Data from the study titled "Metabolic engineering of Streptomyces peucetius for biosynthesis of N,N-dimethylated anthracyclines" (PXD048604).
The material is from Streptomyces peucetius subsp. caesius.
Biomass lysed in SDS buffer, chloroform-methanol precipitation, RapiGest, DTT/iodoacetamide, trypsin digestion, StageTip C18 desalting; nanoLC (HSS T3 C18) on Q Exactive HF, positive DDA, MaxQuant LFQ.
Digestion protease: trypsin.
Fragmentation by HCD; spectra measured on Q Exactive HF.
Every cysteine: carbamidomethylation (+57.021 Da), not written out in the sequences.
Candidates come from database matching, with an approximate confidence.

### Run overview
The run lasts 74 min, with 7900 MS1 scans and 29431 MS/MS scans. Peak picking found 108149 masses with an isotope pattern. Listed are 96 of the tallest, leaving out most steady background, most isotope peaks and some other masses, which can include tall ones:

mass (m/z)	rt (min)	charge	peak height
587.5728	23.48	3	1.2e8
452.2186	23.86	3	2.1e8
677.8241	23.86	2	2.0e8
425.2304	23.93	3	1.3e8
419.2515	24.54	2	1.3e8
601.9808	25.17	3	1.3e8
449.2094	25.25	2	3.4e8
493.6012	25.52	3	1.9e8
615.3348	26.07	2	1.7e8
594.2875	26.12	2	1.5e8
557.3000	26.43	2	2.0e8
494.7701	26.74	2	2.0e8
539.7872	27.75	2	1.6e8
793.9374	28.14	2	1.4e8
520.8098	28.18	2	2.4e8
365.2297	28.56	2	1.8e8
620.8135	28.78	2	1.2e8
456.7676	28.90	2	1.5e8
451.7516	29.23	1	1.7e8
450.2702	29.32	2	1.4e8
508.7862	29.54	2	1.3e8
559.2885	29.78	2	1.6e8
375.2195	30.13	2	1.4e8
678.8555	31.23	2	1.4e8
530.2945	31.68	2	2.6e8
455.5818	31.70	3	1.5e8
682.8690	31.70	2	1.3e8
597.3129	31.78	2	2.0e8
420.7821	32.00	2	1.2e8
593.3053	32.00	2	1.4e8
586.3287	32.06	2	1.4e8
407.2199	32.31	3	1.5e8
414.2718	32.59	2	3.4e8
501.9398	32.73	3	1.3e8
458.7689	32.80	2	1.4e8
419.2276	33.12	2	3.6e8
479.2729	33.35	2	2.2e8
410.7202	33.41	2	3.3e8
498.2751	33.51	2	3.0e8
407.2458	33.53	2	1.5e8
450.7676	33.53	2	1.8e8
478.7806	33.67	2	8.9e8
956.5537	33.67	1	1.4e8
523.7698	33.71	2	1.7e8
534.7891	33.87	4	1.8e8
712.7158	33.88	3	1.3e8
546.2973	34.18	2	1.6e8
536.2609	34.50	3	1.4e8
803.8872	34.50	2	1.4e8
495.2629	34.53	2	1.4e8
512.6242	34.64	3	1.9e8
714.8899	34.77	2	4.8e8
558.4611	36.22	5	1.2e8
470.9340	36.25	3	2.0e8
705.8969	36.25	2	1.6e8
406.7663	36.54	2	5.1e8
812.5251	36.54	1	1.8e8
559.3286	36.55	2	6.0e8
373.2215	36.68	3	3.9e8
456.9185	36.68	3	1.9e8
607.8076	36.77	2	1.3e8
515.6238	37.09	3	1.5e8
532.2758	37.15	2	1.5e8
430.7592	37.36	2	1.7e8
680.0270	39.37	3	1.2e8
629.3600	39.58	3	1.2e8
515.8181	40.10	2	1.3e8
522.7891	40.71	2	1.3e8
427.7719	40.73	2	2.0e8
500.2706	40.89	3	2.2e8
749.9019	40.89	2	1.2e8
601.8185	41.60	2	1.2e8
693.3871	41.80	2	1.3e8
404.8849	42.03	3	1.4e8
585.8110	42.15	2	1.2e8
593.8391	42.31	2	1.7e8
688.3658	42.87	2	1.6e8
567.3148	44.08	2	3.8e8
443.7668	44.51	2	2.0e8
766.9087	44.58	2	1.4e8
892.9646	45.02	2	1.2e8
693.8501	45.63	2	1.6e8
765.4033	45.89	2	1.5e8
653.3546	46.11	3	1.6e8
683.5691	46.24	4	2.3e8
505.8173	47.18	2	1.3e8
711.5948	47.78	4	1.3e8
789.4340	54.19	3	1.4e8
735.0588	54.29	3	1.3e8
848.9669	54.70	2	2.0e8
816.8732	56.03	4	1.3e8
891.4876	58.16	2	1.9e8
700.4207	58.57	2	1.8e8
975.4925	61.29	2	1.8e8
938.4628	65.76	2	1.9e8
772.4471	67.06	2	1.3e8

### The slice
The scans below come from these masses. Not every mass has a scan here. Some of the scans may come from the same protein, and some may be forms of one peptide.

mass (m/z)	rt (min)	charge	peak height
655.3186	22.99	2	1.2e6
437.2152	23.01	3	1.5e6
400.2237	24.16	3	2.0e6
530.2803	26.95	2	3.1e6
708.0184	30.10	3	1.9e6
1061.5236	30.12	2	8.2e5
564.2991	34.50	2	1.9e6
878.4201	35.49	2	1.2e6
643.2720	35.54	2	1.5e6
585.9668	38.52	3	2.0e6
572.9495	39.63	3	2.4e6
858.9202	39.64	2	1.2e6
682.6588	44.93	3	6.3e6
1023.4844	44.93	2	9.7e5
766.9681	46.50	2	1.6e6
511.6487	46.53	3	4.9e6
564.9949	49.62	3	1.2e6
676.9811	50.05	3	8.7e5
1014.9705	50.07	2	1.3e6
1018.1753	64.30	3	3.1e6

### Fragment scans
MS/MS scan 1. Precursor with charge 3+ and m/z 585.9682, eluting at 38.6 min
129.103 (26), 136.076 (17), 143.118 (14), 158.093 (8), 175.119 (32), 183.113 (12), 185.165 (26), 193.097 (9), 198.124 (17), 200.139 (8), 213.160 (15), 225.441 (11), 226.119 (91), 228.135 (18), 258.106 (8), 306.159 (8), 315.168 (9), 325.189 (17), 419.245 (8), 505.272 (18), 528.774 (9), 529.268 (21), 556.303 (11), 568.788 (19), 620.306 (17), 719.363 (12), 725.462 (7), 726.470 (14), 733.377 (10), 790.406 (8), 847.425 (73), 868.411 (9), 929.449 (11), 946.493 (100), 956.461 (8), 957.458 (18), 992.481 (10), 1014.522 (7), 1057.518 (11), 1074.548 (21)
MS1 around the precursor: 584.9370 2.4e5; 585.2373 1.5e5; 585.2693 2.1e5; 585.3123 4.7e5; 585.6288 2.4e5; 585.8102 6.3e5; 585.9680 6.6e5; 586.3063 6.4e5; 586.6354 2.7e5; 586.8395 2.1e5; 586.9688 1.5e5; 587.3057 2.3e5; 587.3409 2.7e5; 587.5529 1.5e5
Possible peptides:
- AGVLQTGHCVIDTATGR (0.90)
Fragment ions: 175.119 (y1 +R), 505.272 (y5), 620.306 (y6 +D), 733.377 (y7 +I), 992.481 (y9 +CV), 228.135 (b3 +AGV), 568.788 (b11 2+), 158.093 (y1-NH3), 200.139 (a3)

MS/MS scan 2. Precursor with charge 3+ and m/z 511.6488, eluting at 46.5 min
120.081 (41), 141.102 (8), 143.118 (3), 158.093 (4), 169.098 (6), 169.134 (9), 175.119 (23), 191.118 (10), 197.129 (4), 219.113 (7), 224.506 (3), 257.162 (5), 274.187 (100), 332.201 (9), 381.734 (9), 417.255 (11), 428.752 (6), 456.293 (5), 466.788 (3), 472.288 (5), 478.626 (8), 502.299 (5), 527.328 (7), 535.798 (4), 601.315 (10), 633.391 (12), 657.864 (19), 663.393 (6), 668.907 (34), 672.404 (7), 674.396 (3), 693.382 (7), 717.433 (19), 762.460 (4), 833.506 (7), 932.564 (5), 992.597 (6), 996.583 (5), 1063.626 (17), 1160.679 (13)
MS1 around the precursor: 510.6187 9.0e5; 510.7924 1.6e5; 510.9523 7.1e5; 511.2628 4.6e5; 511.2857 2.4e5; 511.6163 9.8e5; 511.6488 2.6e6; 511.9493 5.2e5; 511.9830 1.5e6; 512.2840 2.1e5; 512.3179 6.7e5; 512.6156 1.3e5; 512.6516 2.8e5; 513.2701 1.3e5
Possible peptides:
- VPALRPQVAVLDVR (0.99)
Fragment ions: 175.119 (y1 +R), 274.187 (y2 +V), 502.299 (y4 +LD), 672.404 (y6 +AV), 996.583 (y9 +PQV), 633.391 (y11 2+ +LR), 668.907 (y12 2+ +A), 717.433 (y13 2+ +P), 478.626 (y13 3+), 197.129 (b2 +VP), 762.460 (b7), 381.734 (b7 2+), 932.564 (b9 +VA), 466.788 (b9 2+), 158.093 (y1-NH3), 257.162 (y2-NH3), 169.134 (a2), 141.102 (internal-PA-CO), 169.098 (internal-PA), 663.393 (internal-PALRPQ)

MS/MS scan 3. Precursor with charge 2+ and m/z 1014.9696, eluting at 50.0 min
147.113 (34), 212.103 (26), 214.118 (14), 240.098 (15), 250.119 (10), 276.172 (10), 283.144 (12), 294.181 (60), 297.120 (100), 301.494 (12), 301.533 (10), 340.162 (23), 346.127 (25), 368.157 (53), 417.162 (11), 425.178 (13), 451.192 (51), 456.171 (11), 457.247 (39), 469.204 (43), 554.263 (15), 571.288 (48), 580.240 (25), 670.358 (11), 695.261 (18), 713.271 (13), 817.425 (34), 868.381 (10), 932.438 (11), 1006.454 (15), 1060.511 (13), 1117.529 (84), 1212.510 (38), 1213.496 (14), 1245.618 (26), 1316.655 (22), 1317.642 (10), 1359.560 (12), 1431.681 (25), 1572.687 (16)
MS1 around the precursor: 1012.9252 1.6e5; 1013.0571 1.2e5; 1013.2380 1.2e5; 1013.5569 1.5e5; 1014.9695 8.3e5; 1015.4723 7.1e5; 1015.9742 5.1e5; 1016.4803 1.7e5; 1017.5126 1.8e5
Possible peptides:
- [-17.0265]-QQGATEDAKGGADFVNYFK (0.99)
Fragment ions: 147.113 (y1 +K), 294.181 (y2 +F), 457.247 (y3 +Y), 571.288 (y4 +N), 670.358 (y5 +V), 817.425 (y6 +F), 932.438 (y7 +D), 1060.511 (y9 +GA), 1117.529 (y10 +G), 1245.618 (y11 +K), 1316.655 (y12 +A), 1431.681 (y13 +D), 240.098 (b2 +[-17.0265]-QQ), 297.120 (b3 +G), 368.157 (b4 +A), 469.204 (b5 +T), 713.271 (b7 +ED), 1212.510 (b13), 1359.560 (b14 +F), 1572.687 (b16 +VN), 868.381 (b17 2+ +Y), 276.172 (y2-H2O), 554.263 (y4-NH3), 451.192 (b5-H2O), 580.240 (b6-H2O), 695.261 (b7-H2O), 212.103 (a2), 340.162 (a4), 1006.454 (prec-NH3 2+), 214.118 (internal-VN), 417.162 (internal-ATED), 425.178 (internal-NYF)

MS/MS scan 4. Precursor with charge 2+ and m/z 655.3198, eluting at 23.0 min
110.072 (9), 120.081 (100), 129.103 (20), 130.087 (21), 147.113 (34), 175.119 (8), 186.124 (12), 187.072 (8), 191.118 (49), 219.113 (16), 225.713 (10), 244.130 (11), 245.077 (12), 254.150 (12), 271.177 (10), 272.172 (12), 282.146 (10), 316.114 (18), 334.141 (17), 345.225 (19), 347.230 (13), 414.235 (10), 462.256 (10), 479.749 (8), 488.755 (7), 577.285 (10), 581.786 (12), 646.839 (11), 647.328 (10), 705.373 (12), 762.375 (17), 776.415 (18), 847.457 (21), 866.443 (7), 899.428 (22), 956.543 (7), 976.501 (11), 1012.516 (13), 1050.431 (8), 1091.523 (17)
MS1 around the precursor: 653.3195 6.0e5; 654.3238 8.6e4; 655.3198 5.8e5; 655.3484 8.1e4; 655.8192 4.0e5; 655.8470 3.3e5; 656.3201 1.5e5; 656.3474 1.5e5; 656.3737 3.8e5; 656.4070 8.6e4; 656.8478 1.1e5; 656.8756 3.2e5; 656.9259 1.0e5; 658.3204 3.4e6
Possible peptides:
- FADEAAKDDSIK (0.99)
Fragment ions: 147.113 (y1 +K), 347.230 (y3 +SI), 462.256 (y4 +D), 577.285 (y5 +D), 705.373 (y6 +K), 776.415 (y7 +A), 847.457 (y8 +A), 976.501 (y9 +E), 488.755 (y9 2+), 1091.523 (y10 +D), 581.786 (y11 2+ +A), 219.113 (b2 +FA), 334.141 (b3 +D), 1050.431 (b10), 129.103 (y1-H2O), 130.087 (y1-NH3), 479.749 (y9-H2O 2+), 191.118 (a2), 187.072 (internal-AD), 244.130 (internal-KD), 245.077 (internal-DE), 271.177 (internal-AAK), 316.114 (internal-ADE), 120.081 (imm. F)

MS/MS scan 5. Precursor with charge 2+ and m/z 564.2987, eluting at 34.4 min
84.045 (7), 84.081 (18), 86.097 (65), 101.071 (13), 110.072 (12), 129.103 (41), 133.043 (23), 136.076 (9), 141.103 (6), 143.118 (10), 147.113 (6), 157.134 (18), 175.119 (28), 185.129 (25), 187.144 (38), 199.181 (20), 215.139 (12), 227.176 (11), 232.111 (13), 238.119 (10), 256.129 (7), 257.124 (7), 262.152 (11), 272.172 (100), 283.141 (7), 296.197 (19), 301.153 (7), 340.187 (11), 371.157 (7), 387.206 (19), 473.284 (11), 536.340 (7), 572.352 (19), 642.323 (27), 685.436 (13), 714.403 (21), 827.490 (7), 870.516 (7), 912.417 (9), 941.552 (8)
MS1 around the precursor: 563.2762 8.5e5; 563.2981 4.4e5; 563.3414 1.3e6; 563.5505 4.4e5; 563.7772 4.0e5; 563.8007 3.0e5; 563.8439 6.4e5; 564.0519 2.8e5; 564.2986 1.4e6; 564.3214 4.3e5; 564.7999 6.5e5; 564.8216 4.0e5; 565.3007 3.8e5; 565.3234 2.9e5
Possible peptides:
- LLCVPASDPR (0.99)
Protein: Inorganic pyrophosphatase (ppa, A0ABY6IHV6)
Fragment ions: 175.119 (y1 +R), 272.172 (y2 +P), 642.323 (y6), 227.176 (b2 +LL), 387.206 (b3 +C), 199.181 (a2), 238.119 (internal-PAS-H2O), 256.129 (internal-PAS), 371.157 (internal-PASD), 86.097 (imm. L/I), 133.043 (imm. C(cam))
Likely co-fragmented peptide: LAAGQIVAVQR/2 at m/z 563.34, with 185.129 (b2), 473.284 (y4), 572.352 (y5), 685.436 (y6), 870.516 (y8), 941.552 (y9)

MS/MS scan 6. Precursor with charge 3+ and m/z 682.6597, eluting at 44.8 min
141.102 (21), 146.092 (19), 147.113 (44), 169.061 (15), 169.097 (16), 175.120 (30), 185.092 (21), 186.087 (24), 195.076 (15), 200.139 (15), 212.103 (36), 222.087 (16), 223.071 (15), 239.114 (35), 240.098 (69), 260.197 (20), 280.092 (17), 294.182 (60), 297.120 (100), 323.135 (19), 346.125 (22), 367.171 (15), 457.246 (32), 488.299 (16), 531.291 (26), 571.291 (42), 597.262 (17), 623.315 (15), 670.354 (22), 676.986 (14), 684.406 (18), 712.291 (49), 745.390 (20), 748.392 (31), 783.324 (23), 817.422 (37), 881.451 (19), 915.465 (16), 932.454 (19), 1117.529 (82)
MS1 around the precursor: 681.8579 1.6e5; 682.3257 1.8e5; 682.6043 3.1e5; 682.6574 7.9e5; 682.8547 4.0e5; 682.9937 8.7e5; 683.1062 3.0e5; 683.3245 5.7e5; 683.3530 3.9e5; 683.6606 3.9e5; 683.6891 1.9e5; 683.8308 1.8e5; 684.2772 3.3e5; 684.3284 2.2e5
Relative to scan 3, this peptide measures about 17.03 Da heavier. Recurring here: scan 3's y1, y2, y3, y4, y5, y6, y7 and y10.
Possible peptides:
- QQGATEDAKGGADFVNYFK (0.99)
Fragment ions: 147.113 (y1 +K), 294.182 (y2 +F), 457.246 (y3 +Y), 571.291 (y4 +N), 670.354 (y5 +V), 817.422 (y6 +F), 932.454 (y7 +D), 1117.529 (y10 +GGA), 623.315 (y11 2+ +K), 239.114 (b2-H2O), 240.098 (b2-NH3), 297.120 (b3-NH3), 367.171 (b4-H2O), 597.262 (b6-H2O), 712.291 (b7-H2O), 783.324 (b8-H2O), 676.986 (prec-NH3 3+), 186.087 (internal-QG), 200.139 (internal-AK), 346.125 (internal-TED)

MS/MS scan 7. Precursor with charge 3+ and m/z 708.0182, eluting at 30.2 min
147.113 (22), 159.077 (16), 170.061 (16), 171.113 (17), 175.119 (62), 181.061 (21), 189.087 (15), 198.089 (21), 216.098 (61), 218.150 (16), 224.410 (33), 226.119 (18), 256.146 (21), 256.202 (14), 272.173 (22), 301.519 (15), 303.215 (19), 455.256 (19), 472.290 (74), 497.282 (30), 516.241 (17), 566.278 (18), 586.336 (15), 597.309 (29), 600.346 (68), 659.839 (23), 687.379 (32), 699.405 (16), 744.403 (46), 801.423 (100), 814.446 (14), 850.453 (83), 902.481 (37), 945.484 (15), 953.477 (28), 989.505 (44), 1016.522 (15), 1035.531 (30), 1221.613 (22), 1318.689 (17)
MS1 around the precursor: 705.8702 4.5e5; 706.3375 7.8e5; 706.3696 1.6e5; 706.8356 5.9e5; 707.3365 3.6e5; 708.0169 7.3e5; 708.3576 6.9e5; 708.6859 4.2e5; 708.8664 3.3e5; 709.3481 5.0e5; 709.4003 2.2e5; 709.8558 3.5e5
Possible peptides:
- SQGGSVLTSTSQSTGGSGAPTVR (0.90)
Fragment ions: 175.119 (y1 +R), 472.290 (y4 +PTV), 600.346 (y6 +GA), 687.379 (y7 +S), 744.403 (y8 +G), 801.423 (y9 +G), 989.505 (y11 +ST), 216.098 (b2 +SQ), 516.241 (b6), 455.256 (y4-NH3), 198.089 (b2-H2O), 159.077 (internal-TG), 189.087 (internal-TS), 226.119 (internal-GAP)

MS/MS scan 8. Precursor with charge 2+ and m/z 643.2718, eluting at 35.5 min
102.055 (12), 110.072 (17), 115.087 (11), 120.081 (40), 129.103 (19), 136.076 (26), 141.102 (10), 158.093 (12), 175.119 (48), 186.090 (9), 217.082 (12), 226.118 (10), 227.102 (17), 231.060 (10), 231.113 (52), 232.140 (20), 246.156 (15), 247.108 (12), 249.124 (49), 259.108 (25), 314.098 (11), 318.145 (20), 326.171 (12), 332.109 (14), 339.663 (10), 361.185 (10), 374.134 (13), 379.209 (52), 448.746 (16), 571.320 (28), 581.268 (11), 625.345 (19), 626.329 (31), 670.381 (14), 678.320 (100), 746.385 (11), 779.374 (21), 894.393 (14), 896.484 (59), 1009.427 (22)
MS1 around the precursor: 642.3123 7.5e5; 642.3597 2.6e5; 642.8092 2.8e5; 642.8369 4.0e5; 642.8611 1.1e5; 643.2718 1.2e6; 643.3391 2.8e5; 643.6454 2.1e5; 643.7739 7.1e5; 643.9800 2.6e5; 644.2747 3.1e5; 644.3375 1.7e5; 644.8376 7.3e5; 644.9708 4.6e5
Possible peptides:
- EFDDTPSDFGR (0.99)
Protein: Transcription termination/antitermination protein NusA (nusA, A0ABY6IFQ4)
Fragment ions: 175.119 (y1 +R), 232.140 (y2 +G), 379.209 (y3 +F), 581.268 (y5 +SD), 678.320 (y6 +P), 339.663 (y6 2+), 779.374 (y7 +T), 894.393 (y8 +D), 1009.427 (y9 +D), 158.093 (y1-NH3), 259.108 (b2-H2O), 374.134 (b3-H2O), 102.055 (a1), 249.124 (a2), 217.082 (internal-DT), 231.060 (internal-DD), 314.098 (internal-DDT-H2O), 332.109 (internal-DDT), 120.081 (imm. F)

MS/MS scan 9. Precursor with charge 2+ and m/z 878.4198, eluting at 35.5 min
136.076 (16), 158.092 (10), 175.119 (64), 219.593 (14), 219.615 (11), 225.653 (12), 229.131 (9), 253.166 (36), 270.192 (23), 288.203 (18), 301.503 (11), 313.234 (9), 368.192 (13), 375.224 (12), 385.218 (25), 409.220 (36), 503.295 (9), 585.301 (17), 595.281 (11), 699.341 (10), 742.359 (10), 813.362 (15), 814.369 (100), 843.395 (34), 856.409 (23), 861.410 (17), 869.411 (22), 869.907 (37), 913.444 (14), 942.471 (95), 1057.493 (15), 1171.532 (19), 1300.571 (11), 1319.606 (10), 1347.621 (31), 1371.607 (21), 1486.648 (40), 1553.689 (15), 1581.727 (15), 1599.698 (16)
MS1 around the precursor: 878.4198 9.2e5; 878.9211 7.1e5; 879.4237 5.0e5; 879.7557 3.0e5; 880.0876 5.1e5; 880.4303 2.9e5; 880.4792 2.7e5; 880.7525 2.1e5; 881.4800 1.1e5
Possible peptides:
- LRDAENDVTFGEYAR (0.99)
Protein: Transcription termination/antitermination protein NusA (nusA, A0ABY6IFQ4)
Fragment ions: 175.119 (y1 +R), 409.220 (y3 +YA), 595.281 (y5 +GE), 742.359 (y6 +F), 843.395 (y7 +T), 942.471 (y8 +V), 1057.493 (y9 +D), 1171.532 (y10 +N), 1300.571 (y11 +E), 1371.607 (y12 +A), 1486.648 (y13 +D), 270.192 (b2 +LR), 385.218 (b3 +D), 585.301 (b5 +AE), 699.341 (b6 +N), 814.369 (b7 +D), 913.444 (b8 +V), 1347.621 (b12), 1581.727 (b14 +YA), 158.092 (y1-NH3), 229.131 (y2-NH3), 813.362 (y14-NH3 2+), 253.166 (b2-NH3), 368.192 (b3-NH3), 869.411 (prec-H2O 2+), 869.907 (prec-NH3 2+), 136.076 (imm. Y)

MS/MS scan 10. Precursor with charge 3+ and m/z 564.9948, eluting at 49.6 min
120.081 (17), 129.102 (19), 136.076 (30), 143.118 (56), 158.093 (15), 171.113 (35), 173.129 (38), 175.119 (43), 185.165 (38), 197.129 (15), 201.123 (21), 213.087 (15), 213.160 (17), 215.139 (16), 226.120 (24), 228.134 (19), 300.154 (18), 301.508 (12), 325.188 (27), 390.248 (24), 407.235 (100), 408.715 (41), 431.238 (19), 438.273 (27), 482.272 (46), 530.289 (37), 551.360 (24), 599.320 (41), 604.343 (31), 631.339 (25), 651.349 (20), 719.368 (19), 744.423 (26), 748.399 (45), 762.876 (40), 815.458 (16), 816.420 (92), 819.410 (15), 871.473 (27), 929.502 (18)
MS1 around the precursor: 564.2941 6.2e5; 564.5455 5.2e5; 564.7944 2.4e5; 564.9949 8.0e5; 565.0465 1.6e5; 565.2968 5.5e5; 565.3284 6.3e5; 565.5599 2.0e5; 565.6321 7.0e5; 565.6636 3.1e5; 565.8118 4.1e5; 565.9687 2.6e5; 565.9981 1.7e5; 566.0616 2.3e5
Possible peptides:
- LPQVLINVPDVDKSR (0.99)
Fragment ions: 175.119 (y1 +R), 390.248 (y3 +KS), 604.343 (y5 +VD), 719.368 (y6 +D), 816.420 (y7 +P), 408.715 (y7 2+), 438.273 (b4), 551.360 (b5 +L), 158.093 (y1-NH3), 325.188 (internal-PQV)

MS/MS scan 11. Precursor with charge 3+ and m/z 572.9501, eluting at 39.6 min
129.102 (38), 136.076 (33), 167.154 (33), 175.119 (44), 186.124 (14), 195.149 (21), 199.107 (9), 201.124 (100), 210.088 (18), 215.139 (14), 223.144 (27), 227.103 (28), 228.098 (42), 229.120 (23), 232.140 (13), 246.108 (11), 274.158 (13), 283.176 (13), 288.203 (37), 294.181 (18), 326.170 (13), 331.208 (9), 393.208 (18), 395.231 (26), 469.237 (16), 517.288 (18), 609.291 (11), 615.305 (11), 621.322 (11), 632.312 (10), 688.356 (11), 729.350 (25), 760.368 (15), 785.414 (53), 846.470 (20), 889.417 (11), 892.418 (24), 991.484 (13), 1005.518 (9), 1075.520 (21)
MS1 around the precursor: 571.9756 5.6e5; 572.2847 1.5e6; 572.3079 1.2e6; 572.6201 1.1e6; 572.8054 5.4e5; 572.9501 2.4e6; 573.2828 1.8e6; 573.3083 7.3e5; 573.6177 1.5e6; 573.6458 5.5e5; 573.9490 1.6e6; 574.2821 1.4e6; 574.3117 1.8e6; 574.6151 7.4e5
Possible peptides:
- DLEPGKSVEGADWVGR at M+2 (0.90)
Protein: Inorganic pyrophosphatase (ppa, A0ABY6IHV6)
Fragment ions: 175.119 (y1 +R), 232.140 (y2 +G), 331.208 (y3 +V), 517.288 (y4 +W), 632.312 (y5 +D), 760.368 (y7 +GA), 889.417 (y8 +E), 1075.520 (y10 +SV), 229.120 (b2 +DL), 469.237 (b9-H2O 2+), 201.124 (a2), 283.176 (internal-PGK)

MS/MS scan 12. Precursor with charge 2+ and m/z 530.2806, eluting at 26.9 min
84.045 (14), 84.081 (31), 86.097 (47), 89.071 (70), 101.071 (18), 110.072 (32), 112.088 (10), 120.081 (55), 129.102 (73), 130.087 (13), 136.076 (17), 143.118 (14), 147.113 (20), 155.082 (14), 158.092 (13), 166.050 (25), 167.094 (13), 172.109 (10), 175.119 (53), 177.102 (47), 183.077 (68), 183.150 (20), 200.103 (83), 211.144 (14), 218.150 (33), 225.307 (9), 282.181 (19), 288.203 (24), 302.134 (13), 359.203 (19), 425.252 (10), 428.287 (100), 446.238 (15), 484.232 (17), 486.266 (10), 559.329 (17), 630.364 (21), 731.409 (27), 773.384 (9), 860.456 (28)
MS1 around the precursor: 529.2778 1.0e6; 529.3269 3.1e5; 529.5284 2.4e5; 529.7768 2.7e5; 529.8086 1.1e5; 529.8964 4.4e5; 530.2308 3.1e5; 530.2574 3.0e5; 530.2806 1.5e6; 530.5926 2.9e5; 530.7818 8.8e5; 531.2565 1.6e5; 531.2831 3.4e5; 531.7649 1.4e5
Possible peptides:
- AQETAMPIAK (0.99)
Fragment ions: 147.113 (y1 +K), 218.150 (y2 +A), 428.287 (y4 +PI), 559.329 (y5 +M), 630.364 (y6 +A), 731.409 (y7 +T), 860.456 (y8 +E), 200.103 (b2 +AQ), 129.102 (y1-H2O), 130.087 (y1-NH3), 183.077 (b2-NH3), 172.109 (a2), 183.150 (internal-PI-CO), 211.144 (internal-PI), 282.181 (internal-PIA), 302.134 (internal-ETA), 84.045 (imm. E-H2O), 84.081 (imm. K-NH3), 86.097 (imm. L/I), 101.071 (imm. Q)

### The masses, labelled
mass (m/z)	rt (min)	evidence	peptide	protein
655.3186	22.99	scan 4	FADEAAKDDSIK	-
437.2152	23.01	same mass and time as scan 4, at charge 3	FADEAAKDDSIK	-
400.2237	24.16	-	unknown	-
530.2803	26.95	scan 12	AQETAMPIAK	-
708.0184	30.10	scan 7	SQGGSVLTSTSQSTGGSGAPTVR	-
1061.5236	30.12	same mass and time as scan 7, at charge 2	SQGGSVLTSTSQSTGGSGAPTVR	-
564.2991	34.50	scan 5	LLCVPASDPR	ppa
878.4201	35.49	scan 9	LRDAENDVTFGEYAR	nusA
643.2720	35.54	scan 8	EFDDTPSDFGR	nusA
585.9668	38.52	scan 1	AGVLQTGHCVIDTATGR	-
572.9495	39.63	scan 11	DLEPGKSVEGADWVGR at M+2	ppa
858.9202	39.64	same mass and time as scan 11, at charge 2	DLEPGKSVEGADWVGR at M+2	ppa
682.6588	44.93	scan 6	QQGATEDAKGGADFVNYFK	-
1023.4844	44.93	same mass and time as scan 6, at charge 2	QQGATEDAKGGADFVNYFK	-
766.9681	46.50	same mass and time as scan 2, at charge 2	VPALRPQVAVLDVR	-
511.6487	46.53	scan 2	VPALRPQVAVLDVR	-
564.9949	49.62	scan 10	LPQVLINVPDVDKSR	-
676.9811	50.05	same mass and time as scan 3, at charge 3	[-17.0265]-QQGATEDAKGGADFVNYFK	-
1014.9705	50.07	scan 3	[-17.0265]-QQGATEDAKGGADFVNYFK	-
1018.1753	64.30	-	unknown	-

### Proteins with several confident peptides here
- Scans 5 and 11: 2 peptides of Inorganic pyrophosphatase (ppa, A0ABY6IHV6). These scans cover residues 92-101 and 128-143 of its 164 residues.
- Scans 8 and 9: 2 peptides of Transcription termination/antitermination protein NusA (nusA, A0ABY6IFQ4). These scans cover residues 74-84 and 98-112 of its 331 residues.